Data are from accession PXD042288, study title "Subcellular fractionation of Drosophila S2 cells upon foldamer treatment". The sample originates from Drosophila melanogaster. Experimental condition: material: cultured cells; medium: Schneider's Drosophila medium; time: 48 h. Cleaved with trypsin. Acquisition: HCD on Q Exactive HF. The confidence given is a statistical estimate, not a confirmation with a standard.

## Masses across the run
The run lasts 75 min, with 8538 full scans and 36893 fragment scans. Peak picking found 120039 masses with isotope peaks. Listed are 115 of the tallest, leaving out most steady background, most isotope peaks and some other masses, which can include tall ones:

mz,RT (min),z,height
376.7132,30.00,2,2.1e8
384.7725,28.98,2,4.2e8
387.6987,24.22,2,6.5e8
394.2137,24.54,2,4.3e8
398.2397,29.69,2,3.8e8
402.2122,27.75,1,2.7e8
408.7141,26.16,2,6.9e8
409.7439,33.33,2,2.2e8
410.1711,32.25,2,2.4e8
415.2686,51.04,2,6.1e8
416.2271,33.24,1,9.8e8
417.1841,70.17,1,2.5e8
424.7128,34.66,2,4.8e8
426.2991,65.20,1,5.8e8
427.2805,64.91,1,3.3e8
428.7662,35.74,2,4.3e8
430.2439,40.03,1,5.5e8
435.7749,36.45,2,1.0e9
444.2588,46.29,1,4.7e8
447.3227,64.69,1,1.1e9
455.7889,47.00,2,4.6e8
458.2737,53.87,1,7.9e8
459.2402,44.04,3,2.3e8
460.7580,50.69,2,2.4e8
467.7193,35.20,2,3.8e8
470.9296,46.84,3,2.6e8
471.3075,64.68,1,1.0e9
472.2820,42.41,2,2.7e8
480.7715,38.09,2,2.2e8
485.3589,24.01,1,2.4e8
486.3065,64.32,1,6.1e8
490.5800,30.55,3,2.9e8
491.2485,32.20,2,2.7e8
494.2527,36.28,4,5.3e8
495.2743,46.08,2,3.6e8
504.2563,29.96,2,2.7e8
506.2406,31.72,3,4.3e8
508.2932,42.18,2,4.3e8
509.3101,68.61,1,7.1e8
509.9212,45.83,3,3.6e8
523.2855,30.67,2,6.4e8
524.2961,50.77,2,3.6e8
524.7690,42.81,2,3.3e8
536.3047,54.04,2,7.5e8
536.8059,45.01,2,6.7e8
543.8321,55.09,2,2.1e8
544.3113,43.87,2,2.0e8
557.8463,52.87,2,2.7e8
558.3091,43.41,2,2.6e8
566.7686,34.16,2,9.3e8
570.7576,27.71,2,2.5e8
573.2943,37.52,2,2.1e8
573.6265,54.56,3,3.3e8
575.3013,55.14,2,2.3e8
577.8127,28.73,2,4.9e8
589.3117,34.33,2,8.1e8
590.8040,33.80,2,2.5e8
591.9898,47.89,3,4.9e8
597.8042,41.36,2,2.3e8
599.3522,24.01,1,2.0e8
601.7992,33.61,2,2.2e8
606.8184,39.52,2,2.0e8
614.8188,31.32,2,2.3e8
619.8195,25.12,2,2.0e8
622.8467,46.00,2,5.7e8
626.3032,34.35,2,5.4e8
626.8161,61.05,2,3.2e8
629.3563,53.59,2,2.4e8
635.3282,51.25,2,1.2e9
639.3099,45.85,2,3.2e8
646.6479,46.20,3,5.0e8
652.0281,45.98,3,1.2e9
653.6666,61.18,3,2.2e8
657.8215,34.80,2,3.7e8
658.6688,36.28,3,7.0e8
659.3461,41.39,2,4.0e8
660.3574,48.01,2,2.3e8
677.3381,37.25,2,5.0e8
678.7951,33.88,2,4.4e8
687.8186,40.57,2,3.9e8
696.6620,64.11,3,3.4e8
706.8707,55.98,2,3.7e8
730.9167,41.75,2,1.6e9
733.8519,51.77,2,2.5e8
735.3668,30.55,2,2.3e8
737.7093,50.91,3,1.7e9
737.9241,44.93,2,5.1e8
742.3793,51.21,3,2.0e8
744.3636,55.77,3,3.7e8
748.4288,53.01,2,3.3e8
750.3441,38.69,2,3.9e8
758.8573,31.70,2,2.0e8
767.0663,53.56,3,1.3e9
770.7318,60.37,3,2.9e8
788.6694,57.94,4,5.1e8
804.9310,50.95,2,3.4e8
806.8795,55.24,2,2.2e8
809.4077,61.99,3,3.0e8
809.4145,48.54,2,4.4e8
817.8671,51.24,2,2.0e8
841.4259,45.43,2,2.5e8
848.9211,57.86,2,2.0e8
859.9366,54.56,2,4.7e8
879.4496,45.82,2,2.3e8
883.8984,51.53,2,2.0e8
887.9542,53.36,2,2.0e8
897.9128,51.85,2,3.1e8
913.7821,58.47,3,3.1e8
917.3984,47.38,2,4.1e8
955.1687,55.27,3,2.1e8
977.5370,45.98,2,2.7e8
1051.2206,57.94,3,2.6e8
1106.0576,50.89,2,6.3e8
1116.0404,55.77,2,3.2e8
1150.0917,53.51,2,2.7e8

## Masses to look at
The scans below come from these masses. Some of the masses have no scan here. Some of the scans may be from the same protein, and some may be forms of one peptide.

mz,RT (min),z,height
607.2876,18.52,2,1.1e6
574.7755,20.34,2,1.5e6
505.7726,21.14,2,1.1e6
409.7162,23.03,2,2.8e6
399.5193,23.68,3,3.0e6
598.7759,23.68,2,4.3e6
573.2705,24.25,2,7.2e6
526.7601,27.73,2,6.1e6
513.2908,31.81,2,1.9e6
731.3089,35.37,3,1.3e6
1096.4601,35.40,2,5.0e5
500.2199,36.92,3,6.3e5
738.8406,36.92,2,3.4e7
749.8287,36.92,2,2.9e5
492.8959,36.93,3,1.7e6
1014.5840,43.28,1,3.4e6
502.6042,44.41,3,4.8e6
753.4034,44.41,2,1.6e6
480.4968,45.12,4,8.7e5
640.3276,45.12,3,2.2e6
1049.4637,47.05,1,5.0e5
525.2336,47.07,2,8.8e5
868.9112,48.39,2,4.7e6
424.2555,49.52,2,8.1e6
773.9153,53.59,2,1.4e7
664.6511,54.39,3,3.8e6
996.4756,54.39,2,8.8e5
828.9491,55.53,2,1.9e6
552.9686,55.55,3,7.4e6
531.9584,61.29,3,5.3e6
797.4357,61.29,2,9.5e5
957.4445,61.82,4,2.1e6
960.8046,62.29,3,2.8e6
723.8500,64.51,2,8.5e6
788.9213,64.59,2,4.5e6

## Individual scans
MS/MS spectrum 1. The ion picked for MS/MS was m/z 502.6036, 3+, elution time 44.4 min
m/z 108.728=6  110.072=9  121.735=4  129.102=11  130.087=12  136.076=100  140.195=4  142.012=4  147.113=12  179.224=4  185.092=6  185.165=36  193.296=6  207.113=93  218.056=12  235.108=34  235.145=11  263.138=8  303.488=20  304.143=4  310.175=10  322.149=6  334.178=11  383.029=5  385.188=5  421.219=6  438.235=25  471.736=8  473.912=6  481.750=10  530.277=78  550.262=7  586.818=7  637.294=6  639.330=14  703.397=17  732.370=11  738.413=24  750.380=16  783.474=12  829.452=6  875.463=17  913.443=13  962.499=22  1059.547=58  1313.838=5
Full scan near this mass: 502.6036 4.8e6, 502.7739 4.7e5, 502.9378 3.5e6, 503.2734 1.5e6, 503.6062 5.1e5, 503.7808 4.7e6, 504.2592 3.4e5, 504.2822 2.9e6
Marked peaks: 147.113 y1; 310.175 y2; 639.330 y5; 875.463 y7; 438.235 y7^2; 962.499 y8; 481.750 y8^2; 1059.547 y9; 530.277 y9^2; 586.818 y10^2; 235.108 b2; 334.178 b3; 129.102 y1-H2O; 130.087 y1-NH3; 207.113 a2; 185.092 internal PS; 235.145 internal YV-CO; 263.138 internal YV; 322.149 internal PSH; 421.219 internal PSHV; 550.262 internal PSHVE; 637.294 internal PSHVES; 110.072 imm(H); 136.076 imm(Y)
Candidate sequences:
#1 AYVIPSHVESLYK (0.99)

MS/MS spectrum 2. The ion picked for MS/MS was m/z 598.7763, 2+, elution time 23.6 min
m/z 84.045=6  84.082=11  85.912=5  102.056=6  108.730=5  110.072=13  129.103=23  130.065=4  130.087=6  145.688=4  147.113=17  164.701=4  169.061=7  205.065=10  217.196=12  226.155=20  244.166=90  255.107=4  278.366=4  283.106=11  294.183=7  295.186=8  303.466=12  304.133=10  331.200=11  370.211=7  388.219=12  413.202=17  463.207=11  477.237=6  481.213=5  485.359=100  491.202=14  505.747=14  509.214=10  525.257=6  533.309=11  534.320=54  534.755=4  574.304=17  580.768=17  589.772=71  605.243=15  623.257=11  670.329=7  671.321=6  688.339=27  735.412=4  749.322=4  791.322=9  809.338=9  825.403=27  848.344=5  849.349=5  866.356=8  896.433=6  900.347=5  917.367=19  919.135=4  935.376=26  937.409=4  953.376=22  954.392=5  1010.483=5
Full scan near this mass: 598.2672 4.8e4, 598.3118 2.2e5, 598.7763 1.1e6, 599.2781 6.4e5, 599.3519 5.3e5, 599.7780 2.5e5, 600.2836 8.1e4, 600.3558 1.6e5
Marked peaks: 147.113 y1; 244.166 y2; 331.200 y3; 388.219 y4; 574.304 y5; 688.339 y6; 825.403 y7; 413.202 y7^2; 896.433 y8; 477.237 y9^2; 1010.483 y10; 505.747 y10^2; 509.214 b6; 255.107 b6^2; 623.257 b7; 809.338 b8; 866.356 b9; 953.376 b10; 129.103 y1-H2O; 130.087 y1-NH3; 226.155 y2-H2O; 370.211 y4-H2O; 670.329 y6-H2O; 671.321 y6-NH3; 525.257 y11-H2O^2; 169.061 b2-H2O; 283.106 b4-H2O; 491.202 b6-H2O; 605.243 b7-H2O; 791.322 b8-H2O; 848.344 b9-H2O; 935.376 b10-H2O; 102.056 a1; 481.213 a6; 589.772 prec-H2O^2; 84.045 imm(E-H2O); 84.082 imm(K-NH3); 110.072 imm(H); 849.349 b9-H2O M+1
Candidate sequences:
#1 EGGGAHNWGSPK (0.99)

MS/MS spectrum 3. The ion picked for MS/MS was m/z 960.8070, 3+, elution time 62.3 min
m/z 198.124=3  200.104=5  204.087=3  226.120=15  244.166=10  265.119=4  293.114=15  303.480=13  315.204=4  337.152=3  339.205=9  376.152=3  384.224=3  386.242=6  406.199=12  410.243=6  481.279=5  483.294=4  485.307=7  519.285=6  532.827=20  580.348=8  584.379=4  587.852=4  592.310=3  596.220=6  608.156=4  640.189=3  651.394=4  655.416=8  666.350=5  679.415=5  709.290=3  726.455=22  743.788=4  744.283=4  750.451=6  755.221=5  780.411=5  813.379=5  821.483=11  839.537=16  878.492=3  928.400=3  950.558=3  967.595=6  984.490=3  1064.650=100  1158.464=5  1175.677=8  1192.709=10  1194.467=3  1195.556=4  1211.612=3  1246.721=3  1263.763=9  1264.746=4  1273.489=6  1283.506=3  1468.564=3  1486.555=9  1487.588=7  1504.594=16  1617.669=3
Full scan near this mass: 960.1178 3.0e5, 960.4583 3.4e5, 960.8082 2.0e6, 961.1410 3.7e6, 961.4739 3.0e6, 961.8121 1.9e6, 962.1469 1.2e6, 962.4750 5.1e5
Marked peaks: 244.166 y2; 315.204 y3; 386.242 y4; 485.307 y5; 584.379 y6; 655.416 y7; 726.455 y8; 839.537 y9; 967.595 y10; 1064.650 y11; 532.827 y11^2; 1192.709 y12; 1263.763 y13; 293.114 b2; 406.199 b3; 519.285 b4; 666.350 b5; 813.379 b6; 1158.464 b9; 1273.489 b10; 1504.594 b13; 1617.669 b14; 950.558 y10-NH3; 1175.677 y12-NH3; 1246.721 y13-NH3; 1486.555 b13-H2O; 265.119 a2; 198.124 internal QP-CO; 200.104 internal AQ; 226.120 internal QP; 339.205 internal PQI; 384.224 internal QIAA; 410.243 internal LAQP; 481.279 internal PQIAA; 580.348 internal PQIAAV
Candidate sequences:
#1 YELLFM[+15.9949]DDDDSSGLAQPQIAAVVAAPK (0.99)

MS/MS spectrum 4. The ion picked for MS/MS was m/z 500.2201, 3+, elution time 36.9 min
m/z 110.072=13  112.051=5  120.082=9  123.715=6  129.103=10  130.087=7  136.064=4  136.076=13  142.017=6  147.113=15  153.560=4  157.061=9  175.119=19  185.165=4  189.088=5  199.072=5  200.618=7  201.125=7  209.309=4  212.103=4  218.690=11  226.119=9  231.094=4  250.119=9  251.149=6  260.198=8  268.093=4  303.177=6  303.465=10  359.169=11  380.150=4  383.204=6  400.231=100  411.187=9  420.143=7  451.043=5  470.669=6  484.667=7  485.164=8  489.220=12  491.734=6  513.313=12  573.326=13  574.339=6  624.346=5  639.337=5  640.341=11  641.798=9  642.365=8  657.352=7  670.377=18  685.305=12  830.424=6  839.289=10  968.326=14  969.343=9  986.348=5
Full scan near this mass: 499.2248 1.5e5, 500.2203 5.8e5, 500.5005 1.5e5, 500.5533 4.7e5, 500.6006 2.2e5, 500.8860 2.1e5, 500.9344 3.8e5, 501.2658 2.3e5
Marked peaks: 175.119 y1; 303.177 y2; 400.231 y3; 200.618 y3^2; 513.313 y4; 642.365 y5; 641.798 y11^2; 685.305 y12^2; 986.348 b9; 383.204 y3-NH3; 624.346 y5-H2O; 199.072 b2-H2O; 839.289 b8-H2O; 968.326 b9-H2O; 189.088 a2; 226.119 internal PQ; 120.082 imm(F)
Candidate sequences:
#1 ESNGEFGNELPQR plus a sodium ion in place of a proton (+21.982 Da), site not determined (0.90)

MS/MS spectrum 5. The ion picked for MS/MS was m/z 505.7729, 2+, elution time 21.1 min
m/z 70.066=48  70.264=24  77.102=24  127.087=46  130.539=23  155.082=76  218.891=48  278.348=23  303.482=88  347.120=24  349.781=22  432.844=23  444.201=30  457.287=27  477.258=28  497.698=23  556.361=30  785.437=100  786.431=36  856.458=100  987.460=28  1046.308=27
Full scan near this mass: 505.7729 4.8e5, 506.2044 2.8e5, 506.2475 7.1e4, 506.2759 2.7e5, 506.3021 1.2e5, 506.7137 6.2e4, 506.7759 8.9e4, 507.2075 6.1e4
Marked peaks: 457.287 y4; 556.361 y5; 785.437 y8; 856.458 y9; 477.258 y10^2; 155.082 b2; 127.087 a2; 70.066 imm(P)
Candidate sequences:
#1 GPAGGDVGRPK (0.99)

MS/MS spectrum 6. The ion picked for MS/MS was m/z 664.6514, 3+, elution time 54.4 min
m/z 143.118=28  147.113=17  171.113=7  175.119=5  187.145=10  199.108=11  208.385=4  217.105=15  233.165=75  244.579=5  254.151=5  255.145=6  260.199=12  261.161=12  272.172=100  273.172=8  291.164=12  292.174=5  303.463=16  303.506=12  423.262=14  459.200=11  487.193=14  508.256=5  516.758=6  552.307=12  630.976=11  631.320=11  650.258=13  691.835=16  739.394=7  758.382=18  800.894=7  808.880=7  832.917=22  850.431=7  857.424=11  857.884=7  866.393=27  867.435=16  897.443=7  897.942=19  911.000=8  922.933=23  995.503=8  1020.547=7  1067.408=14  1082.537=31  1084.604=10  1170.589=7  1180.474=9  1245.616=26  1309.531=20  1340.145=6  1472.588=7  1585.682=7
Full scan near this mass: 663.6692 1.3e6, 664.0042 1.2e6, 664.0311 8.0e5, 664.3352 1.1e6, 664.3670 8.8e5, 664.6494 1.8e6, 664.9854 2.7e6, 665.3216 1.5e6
Marked peaks: 147.113 y1; 260.199 y2; 423.262 y3; 552.307 y4; 867.435 y7; 995.503 y8; 1082.537 y9; 1245.616 y10; 691.835 y11^2; 808.880 y13^2; 866.393 y14^2; 922.933 y15^2; 261.161 b2; 850.431 y7-NH3; 1309.531 b11-H2O; 857.884 b14-H2O^2; 233.165 a2; 487.193 internal DSFH
Candidate sequences:
#1 FLDSFHYSQSDIEYLK (0.99)

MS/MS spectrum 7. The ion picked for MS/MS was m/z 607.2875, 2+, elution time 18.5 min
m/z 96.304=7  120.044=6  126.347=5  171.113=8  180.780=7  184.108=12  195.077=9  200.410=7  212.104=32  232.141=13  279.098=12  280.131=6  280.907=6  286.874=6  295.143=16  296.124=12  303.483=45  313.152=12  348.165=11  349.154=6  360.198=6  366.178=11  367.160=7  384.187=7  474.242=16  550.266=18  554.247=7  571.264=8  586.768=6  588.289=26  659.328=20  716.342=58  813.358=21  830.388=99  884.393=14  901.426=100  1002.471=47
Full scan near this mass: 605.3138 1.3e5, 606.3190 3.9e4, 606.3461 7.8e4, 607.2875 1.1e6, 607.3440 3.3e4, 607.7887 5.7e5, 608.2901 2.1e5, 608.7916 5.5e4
Marked peaks: 232.141 y2; 360.198 y3; 474.242 y4; 588.289 y5; 659.328 y6; 716.342 y7; 830.388 y8; 901.426 y9; 1002.471 y10; 550.266 y11^2; 212.104 b2; 313.152 b3; 384.187 b4; 571.264 y5-NH3; 813.358 y8-NH3; 884.393 y9-NH3; 195.077 b2-NH3; 295.143 b3-H2O; 296.124 b3-NH3; 366.178 b4-H2O; 367.160 b4-NH3; 184.108 a2
Candidate sequences:
#1 NPTANGANNQGR (0.99)

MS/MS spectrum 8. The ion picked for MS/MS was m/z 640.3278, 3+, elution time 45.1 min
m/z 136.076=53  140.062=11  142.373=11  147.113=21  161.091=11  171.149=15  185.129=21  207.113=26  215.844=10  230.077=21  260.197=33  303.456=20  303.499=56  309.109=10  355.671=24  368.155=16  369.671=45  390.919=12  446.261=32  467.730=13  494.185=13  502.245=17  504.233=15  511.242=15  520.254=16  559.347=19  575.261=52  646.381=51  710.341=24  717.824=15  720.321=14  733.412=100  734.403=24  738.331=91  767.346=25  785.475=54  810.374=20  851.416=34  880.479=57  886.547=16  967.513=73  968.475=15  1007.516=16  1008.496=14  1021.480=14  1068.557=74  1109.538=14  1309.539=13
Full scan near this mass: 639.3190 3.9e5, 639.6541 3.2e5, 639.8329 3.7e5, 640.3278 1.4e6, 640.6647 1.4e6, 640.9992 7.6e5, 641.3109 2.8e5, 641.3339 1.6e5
Marked peaks: 147.113 y1; 260.197 y2; 446.261 y4; 559.347 y5; 646.381 y6; 733.412 y7; 880.479 y8; 967.513 y9; 1068.557 y10; 504.233 b5; 738.331 b7; 369.671 b7^2; 851.416 b8; 520.254 b10^2; 720.321 b7-H2O; 467.730 b9-H2O^2; 1021.480 b10-H2O; 511.242 b10-H2O^2; 710.341 a7; 136.076 imm(Y)
Candidate sequences:
#1 GTHAHAYITSFSSIGELK (0.99)

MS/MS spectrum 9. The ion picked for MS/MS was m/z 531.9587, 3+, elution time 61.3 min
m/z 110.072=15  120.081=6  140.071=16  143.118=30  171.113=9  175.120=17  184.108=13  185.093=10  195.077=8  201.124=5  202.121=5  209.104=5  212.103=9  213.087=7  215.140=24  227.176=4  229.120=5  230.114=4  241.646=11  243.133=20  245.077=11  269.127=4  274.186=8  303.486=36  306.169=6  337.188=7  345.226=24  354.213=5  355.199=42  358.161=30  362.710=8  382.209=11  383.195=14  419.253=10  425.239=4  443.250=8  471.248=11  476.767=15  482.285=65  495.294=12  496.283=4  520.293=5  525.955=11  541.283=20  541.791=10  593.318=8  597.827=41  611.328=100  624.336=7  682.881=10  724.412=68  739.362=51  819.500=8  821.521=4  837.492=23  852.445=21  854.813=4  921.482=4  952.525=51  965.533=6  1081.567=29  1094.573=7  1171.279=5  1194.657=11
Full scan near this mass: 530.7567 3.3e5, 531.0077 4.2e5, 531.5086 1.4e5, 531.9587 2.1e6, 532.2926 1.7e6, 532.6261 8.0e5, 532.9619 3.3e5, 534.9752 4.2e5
Marked peaks: 175.120 y1; 274.186 y2; 345.226 y3; 482.285 y4; 241.646 y4^2; 611.328 y5; 306.169 y5^2; 724.412 y6; 362.710 y6^2; 837.492 y7; 419.253 y7^2; 952.525 y8; 476.767 y8^2; 1081.567 y9; 541.283 y9^2; 1194.657 y10; 597.827 y10^2; 682.881 y12^2; 230.114 b2; 593.318 y5-H2O; 212.103 b2-H2O; 213.087 b2-NH3; 269.127 b3-H2O; 382.209 b4-H2O; 383.195 b4-NH3; 495.294 b5-H2O; 496.283 b5-NH3; 624.336 b6-H2O; 739.362 b7-H2O; 852.445 b8-H2O; 965.533 b9-H2O; 1094.573 b10-H2O; 202.121 a2; 525.955 prec-H2O^3; 143.118 internal GI-CO; 171.113 internal GI; 201.124 internal DL-CO; 209.104 internal HA; 215.140 internal LE-CO; 227.176 internal IL; 229.120 internal DL; 243.133 internal LE; 245.077 internal ED; 358.161 internal LED; 471.248 internal ILED; 110.072 imm(H)
Candidate sequences:
#1 QTGILEDLLEHAVR (0.99)

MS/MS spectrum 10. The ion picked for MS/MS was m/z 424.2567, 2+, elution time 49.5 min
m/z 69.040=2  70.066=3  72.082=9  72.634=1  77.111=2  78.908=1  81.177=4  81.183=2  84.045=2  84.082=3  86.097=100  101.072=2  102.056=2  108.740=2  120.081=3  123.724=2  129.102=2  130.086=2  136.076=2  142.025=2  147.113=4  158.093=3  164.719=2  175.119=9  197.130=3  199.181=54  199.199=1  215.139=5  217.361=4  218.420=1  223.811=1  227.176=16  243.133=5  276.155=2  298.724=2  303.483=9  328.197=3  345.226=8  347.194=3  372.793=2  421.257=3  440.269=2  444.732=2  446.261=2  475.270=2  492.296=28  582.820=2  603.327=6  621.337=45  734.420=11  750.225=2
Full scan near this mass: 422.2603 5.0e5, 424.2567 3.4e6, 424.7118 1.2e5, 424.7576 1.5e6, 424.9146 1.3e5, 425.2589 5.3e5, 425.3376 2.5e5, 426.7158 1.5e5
Marked peaks: 175.119 y1; 345.226 y3; 492.296 y4; 621.337 y5; 734.420 y6; 227.176 b2; 158.093 y1-NH3; 328.197 y3-NH3; 475.270 y4-NH3; 603.327 y5-H2O; 199.181 a2; 215.139 internal LE-CO; 243.133 internal LE; 84.045 imm(E-H2O); 86.097 imm(L/I); 102.056 imm(E); 120.081 imm(F)
Candidate sequences:
#1 LLEFGLR (0.99)

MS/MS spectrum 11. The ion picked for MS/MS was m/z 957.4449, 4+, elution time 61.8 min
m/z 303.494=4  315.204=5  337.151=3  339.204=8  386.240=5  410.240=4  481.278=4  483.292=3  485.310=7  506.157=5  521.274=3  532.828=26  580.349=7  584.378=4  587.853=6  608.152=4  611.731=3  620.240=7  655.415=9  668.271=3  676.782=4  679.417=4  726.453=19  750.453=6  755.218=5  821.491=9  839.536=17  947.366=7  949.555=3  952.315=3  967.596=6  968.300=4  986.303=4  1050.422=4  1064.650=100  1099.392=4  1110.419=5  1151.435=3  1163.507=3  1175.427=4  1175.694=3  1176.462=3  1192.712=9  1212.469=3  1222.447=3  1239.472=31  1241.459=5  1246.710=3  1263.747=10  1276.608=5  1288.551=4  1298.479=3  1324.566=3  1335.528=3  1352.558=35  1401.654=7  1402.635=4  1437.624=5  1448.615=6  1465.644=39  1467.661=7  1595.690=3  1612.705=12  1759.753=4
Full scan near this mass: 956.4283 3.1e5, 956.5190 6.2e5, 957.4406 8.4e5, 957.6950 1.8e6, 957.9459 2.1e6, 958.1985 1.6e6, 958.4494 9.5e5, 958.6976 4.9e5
Marked peaks: 315.204 y3; 386.240 y4; 485.310 y5; 584.378 y6; 655.415 y7; 726.453 y8; 839.536 y9; 967.596 y10; 1064.650 y11; 532.828 y11^2; 1192.712 y12; 339.204 internal PQI; 410.240 internal PQIA; 481.278 internal PQIAA; 580.349 internal PQIAAV
Candidate sequences:
#1 MDNSGNNRYELLFM[+15.9949]DDDDSSGLEQPQIAAVVAAPK (0.50)
#2 M[+15.9949]DNSGNNRYELLFMDDDDSSGLEQPQIAAVVAAPK (0.40)
The site of the modification is ambiguous.

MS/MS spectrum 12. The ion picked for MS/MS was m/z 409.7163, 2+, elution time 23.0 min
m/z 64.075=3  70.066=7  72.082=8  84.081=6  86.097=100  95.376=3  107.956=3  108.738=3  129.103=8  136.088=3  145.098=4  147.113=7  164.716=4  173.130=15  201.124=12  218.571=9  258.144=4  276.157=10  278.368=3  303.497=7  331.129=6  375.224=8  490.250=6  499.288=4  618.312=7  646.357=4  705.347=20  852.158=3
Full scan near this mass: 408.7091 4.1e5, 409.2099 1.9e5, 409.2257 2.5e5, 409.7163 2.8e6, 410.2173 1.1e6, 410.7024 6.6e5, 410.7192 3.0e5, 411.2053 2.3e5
Marked peaks: 147.113 y1; 276.157 y2; 375.224 y3; 490.250 y4; 618.312 y5; 705.347 y6; 201.124 b2; 129.103 y1-H2O; 258.144 y2-H2O; 173.130 a2; 72.082 imm(V); 84.081 imm(K-NH3); 86.097 imm(L/I)
Candidate sequences:
#1 LSQDVEK (0.99)

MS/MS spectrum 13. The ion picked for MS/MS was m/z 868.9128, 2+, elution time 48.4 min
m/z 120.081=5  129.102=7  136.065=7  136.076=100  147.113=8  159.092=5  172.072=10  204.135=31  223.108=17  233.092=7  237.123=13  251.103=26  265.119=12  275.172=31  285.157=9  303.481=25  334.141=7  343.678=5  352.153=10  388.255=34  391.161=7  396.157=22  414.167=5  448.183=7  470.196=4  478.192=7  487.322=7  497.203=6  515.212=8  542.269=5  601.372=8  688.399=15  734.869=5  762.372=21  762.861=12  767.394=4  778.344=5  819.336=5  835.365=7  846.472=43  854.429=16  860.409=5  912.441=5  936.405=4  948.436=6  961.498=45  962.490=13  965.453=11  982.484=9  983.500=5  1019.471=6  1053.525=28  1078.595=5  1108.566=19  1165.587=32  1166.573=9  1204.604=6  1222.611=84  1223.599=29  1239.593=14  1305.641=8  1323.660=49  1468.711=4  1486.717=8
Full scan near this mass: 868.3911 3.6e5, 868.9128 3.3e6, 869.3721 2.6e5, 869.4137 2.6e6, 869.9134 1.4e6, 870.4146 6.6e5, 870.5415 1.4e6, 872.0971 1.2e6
Marked peaks: 147.113 y1; 204.135 y2; 275.172 y3; 388.255 y4; 487.322 y5; 601.372 y6; 688.399 y7; 846.472 y9; 961.498 y10; 1108.566 y11; 1165.587 y12; 1222.611 y13; 1323.660 y14; 1486.717 y15; 251.103 b2; 414.167 b3; 515.212 b4; 129.102 y1-H2O; 1204.604 y13-H2O; 1305.641 y14-H2O; 1468.711 y15-H2O; 233.092 b2-H2O; 396.157 b3-H2O; 497.203 b4-H2O; 223.108 a2; 860.409 prec-NH3^2; 237.123 internal YT-CO; 265.119 internal YT; 334.141 internal SYT-H2O; 352.153 internal SYT; 120.081 imm(F); 136.076 imm(Y)
Candidate sequences:
#1 YSYTGGFDGTSNVLAGK (0.99)

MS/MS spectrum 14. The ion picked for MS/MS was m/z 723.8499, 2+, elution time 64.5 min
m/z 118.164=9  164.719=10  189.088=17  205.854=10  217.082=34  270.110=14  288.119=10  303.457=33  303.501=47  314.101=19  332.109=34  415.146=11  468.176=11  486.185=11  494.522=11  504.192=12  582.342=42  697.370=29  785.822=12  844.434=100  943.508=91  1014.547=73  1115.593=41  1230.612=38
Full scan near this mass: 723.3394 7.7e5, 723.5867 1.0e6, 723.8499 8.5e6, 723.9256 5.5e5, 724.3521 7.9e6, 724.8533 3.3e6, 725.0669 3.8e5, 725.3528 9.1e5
Marked peaks: 582.342 y4; 697.370 y5; 844.434 y6; 943.508 y7; 1014.547 y8; 1115.593 y9; 1230.612 y10; 217.082 b2; 332.109 b3; 504.192 b5; 314.101 b3-H2O; 415.146 b4-H2O; 486.185 b5-H2O; 189.088 a2; 270.110 internal DTA-H2O; 288.119 internal DTA
Candidate sequences:
#1 TDDTAVFDLFFR (0.99)

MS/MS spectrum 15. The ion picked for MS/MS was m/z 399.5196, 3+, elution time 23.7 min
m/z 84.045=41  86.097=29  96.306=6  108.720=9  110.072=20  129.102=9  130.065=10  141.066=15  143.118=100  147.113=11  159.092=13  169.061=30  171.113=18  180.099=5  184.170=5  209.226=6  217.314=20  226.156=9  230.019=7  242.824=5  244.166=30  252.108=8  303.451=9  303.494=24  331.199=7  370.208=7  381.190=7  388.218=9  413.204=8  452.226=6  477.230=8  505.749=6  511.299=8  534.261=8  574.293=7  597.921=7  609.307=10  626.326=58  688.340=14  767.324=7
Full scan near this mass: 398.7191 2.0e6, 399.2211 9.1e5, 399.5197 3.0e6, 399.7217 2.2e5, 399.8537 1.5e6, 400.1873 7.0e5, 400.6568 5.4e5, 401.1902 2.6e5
Same neutral mass as scan 2, in a different charge state and at about the same time. The peaks in common include scan 2's y2, y3, y4, y5, y6, y7^2, y9^2 and y10^2.
Marked peaks: 147.113 y1; 244.166 y2; 331.199 y3; 388.218 y4; 574.293 y5; 688.340 y6; 413.204 y7^2; 477.230 y9^2; 505.749 y10^2; 534.261 y11^2; 129.102 y1-H2O; 226.156 y2-H2O; 370.208 y4-H2O; 169.061 b2-H2O; 84.045 imm(E-H2O); 110.072 imm(H); 159.092 imm(W)
Candidate sequences:
#1 EGGGAHNWGSPK (0.99)

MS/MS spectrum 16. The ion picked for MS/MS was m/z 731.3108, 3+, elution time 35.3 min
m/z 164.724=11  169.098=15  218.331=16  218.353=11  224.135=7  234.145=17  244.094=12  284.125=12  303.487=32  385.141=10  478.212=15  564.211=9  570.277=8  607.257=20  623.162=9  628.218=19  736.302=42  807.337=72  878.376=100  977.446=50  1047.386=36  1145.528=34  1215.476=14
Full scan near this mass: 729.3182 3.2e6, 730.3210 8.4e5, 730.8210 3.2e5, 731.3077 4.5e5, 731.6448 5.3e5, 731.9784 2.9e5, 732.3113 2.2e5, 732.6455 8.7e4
Marked peaks: 234.145 y2; 478.212 y4; 607.257 y5; 736.302 y6; 807.337 y7; 878.376 y8; 977.446 y9; 1145.528 y11; 1047.386 b10; 1215.476 b12; 628.218 b6-H2O; 169.098 internal PA; 244.094 internal NE; 284.125 internal ADP
Candidate sequences:
#1 EDSANEQSADPAVAAEEDESK (0.90)

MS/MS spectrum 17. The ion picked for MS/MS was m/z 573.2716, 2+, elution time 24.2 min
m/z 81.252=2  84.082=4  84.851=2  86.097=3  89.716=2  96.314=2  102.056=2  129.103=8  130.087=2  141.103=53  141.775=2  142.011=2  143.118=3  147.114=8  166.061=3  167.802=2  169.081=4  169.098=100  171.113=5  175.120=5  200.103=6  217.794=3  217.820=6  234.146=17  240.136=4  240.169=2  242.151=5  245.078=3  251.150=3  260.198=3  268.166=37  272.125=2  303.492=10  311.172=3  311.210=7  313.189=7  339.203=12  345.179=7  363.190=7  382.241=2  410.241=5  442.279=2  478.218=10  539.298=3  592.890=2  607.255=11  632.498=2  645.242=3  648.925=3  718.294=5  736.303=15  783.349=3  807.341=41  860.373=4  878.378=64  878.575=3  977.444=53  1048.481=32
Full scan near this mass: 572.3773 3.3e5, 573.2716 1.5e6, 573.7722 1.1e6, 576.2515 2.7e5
Relative to scan 16, the neutral mass is about 1046.38 Da lighter. The peaks in common include that scan's y2, y4, y5, y6, y7, y8 and y9. Moved by the same mass: scan 16's b12 to 169.098 (b2 here).
Marked peaks: 147.114 y1; 234.146 y2; 363.190 y3; 478.218 y4; 607.255 y5; 736.303 y6; 807.341 y7; 878.378 y8; 977.444 y9; 1048.481 y10; 169.098 b2; 268.166 b3; 339.203 b4; 410.241 b5; 783.349 b8; 129.103 y1-H2O; 130.087 y1-NH3; 345.179 y3-H2O; 718.294 y6-H2O; 860.373 y8-H2O; 141.103 a2; 240.169 a3; 311.210 a4; 143.118 internal AV-CO; 171.113 internal AV; 242.151 internal AVA; 245.078 internal ED; 272.125 internal AAE; 313.189 internal AVAA; 84.082 imm(K-NH3); 102.056 imm(E)
Candidate sequences:
#1 PAVAAEEDESK (0.99)

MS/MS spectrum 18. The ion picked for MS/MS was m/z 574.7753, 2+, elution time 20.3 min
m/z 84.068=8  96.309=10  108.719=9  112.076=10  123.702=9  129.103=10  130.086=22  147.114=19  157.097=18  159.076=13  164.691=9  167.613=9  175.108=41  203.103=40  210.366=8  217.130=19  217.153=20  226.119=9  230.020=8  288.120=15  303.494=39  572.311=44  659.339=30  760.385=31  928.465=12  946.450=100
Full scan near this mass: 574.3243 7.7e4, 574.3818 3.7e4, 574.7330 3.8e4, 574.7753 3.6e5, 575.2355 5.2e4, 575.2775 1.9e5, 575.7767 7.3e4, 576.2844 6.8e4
Marked peaks: 147.114 y1; 572.311 y5; 659.339 y6; 760.385 y7; 946.450 y9; 203.103 b2; 129.103 y1-H2O; 130.086 y1-NH3; 175.108 a2; 159.076 internal TG; 226.119 internal PQ; 288.120 internal TGE
Candidate sequences:
#1 TTGETSPQAEK (0.99)

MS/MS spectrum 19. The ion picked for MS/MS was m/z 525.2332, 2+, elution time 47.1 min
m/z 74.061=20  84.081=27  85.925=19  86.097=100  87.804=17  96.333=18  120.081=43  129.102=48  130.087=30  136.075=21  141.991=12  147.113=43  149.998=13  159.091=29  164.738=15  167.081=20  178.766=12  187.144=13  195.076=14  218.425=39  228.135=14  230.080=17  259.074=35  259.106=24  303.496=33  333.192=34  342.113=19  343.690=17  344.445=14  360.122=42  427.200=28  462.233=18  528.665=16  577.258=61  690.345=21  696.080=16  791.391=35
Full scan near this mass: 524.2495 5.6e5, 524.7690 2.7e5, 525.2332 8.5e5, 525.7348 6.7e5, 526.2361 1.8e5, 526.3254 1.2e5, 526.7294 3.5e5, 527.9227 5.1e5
Marked peaks: 147.113 y1; 333.192 y2; 462.233 y3; 577.258 y4; 690.345 y5; 791.391 y6; 259.074 b2; 360.122 b3; 129.102 y1-H2O; 130.087 y1-NH3; 195.076 b2-CH4SO; 342.113 b3-H2O; 74.061 imm(T); 84.081 imm(K-NH3); 86.097 imm(L/I); 159.091 imm(W)
Candidate sequences:
#1 [-17.0265]-QM[+15.9949]TLDEWK (0.99)

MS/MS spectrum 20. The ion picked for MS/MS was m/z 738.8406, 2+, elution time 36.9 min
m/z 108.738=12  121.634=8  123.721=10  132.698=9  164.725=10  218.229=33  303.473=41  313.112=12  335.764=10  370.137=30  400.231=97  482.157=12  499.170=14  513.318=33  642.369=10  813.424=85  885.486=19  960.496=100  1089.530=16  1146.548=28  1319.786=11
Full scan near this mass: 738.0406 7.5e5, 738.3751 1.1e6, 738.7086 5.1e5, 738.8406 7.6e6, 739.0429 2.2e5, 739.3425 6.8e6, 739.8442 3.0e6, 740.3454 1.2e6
Relative to scan 4, the neutral mass is about 21.97 Da lighter. Recurring here: scan 4's y3, y4 and y5.
Marked peaks: 400.231 y3; 513.318 y4; 642.369 y5; 813.424 y7; 960.496 y8; 1089.530 y9; 1146.548 y10; 313.112 b3-H2O; 370.137 b4-H2O; 499.170 b5-H2O
Candidate sequences:
#1 ESNGEFGNELPQR (0.99)

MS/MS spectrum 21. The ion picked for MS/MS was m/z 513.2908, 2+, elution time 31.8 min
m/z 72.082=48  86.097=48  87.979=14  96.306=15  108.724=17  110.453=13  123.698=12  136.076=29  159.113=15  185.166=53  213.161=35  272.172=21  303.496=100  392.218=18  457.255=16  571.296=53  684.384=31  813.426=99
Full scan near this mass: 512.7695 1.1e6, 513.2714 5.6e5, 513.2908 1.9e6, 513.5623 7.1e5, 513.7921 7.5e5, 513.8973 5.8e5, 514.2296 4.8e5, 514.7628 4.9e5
Marked peaks: 272.172 y2; 457.255 y4; 571.296 y5; 684.384 y6; 813.426 y7; 213.161 b2; 185.166 a2; 72.082 imm(V); 86.097 imm(L/I)
Candidate sequences:
#1 LVEINGQPR (0.99)

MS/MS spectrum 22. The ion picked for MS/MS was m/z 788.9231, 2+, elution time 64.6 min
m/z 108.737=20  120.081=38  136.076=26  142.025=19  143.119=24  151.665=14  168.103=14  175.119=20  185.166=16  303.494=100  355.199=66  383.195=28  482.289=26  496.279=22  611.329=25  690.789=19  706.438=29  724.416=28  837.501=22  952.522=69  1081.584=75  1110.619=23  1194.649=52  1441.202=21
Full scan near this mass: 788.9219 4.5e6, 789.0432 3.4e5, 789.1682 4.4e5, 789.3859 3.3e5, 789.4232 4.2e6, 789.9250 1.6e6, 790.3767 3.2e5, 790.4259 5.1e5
Against scan 9, the neutral mass is about 17.02 Da lighter. The peaks in common include scan 9's y1, y4, y5, y6, y7, y8, y9 and y10.
Marked peaks: 175.119 y1; 482.289 y4; 611.329 y5; 724.416 y6; 837.501 y7; 952.522 y8; 1081.584 y9; 1194.649 y10; 383.195 b4; 496.279 b5; 355.199 a4
Candidate sequences:
#1 [-17.0265]-QTGILEDLLEHAVR (0.99)

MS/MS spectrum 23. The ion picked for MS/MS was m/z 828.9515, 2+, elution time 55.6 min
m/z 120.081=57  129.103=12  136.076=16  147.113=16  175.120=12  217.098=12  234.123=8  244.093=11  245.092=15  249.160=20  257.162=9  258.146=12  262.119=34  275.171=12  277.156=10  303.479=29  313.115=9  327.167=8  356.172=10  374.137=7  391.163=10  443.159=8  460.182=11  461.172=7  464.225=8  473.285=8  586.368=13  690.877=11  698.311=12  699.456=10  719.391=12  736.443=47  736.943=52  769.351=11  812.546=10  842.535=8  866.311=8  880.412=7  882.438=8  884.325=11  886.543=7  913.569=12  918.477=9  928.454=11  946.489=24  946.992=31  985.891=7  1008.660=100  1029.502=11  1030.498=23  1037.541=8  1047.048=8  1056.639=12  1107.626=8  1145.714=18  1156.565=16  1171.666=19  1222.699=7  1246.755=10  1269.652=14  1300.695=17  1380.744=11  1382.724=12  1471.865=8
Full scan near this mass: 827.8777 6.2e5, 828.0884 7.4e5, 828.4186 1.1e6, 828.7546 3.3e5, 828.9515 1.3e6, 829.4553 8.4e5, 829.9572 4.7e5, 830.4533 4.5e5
Marked peaks: 147.113 y1; 275.171 y2; 842.535 y7; 913.569 y8; 1222.699 y11; 1380.744 y13; 690.877 y13^2; 277.156 b2; 928.454 b9; 1156.565 b11; 1269.652 b12; 1382.724 b13; 129.103 y1-H2O; 257.162 y2-H2O; 258.146 y2-NH3; 249.160 a2; 136.076 imm(Y)
Candidate sequences:
#1 LYSADGHALIDLLQK (0.99)

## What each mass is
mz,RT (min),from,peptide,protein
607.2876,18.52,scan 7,NPTANGANNQGR,FI06040p (B5RIY3)
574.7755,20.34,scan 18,TTGETSPQAEK,FI06040p (B5RIY3)
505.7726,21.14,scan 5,GPAGGDVGRPK,FI06040p (B5RIY3)
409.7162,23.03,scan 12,LSQDVEK,Naprt
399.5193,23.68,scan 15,EGGGAHNWGSPK,FI06040p (B5RIY3)
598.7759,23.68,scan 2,EGGGAHNWGSPK,FI06040p (B5RIY3)
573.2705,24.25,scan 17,PAVAAEEDESK,FI06040p (B5RIY3)
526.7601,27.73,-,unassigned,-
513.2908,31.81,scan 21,LVEINGQPR,Naprt
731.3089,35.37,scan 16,EDSANEQSADPAVAAEEDESK,FI06040p (B5RIY3)
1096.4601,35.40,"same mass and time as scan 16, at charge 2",EDSANEQSADPAVAAEEDESK,FI06040p (B5RIY3)
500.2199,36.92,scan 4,"ESNGEFGNELPQR, carrying a sodium ion in place of a proton (+21.982 Da) at an undetermined site",FI06040p (B5RIY3)
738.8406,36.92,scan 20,ESNGEFGNELPQR,FI06040p (B5RIY3)
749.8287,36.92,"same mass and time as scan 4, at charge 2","ESNGEFGNELPQR plus a sodium ion in place of a proton (+21.982 Da), site not determined",FI06040p (B5RIY3)
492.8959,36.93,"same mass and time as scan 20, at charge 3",ESNGEFGNELPQR,FI06040p (B5RIY3)
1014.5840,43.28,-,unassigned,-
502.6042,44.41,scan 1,AYVIPSHVESLYK,Naprt
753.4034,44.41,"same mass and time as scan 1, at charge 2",AYVIPSHVESLYK,Naprt
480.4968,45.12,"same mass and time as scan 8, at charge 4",GTHAHAYITSFSSIGELK,Naprt
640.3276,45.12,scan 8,GTHAHAYITSFSSIGELK,Naprt
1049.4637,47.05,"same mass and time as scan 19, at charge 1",[-17.0265]-QM[+15.9949]TLDEWK,FI06040p (B5RIY3)
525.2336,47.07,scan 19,[-17.0265]-QM[+15.9949]TLDEWK,FI06040p (B5RIY3)
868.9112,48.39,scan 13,YSYTGGFDGTSNVLAGK,Naprt
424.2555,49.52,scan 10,LLEFGLR,Naprt
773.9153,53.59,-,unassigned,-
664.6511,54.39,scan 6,FLDSFHYSQSDIEYLK,Naprt
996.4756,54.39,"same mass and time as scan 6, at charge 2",FLDSFHYSQSDIEYLK,Naprt
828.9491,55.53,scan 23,LYSADGHALIDLLQK,Naprt
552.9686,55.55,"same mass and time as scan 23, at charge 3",LYSADGHALIDLLQK,Naprt
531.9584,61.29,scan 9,QTGILEDLLEHAVR,Naprt
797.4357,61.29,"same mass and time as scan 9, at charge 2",QTGILEDLLEHAVR,Naprt
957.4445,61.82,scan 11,MDNSGNNRYELLFM[+15.9949]DDDDSSGLEQPQIAAVVAAPK (site uncertain),a variant or close relative of FI06040p (B5RIY3)
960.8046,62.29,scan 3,YELLFM[+15.9949]DDDDSSGLAQPQIAAVVAAPK,FI06040p (B5RIY3)
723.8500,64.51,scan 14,TDDTAVFDLFFR,Naprt
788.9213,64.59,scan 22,[-17.0265]-QTGILEDLLEHAVR,Naprt

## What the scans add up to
- Scans 1, 6, 8, 9, 10, 12, 13, 14, 21, 22 and 23: 10 peptides of Nicotinate phosphoribosyltransferase (Naprt, Q9VQX4). These scans cover residues 47-58, 78-93, 177-183, 197-213, 221-238, 246-259, 408-416, 419-425, 437-451 and 475-487 of its 555 residues.
- Scans 2, 3, 4, 5, 7, 11, 15, 16, 17, 18, 19 and 20: 10 peptides of FI06040p (CG11844-RB, B5RIY3) or of its close relatives.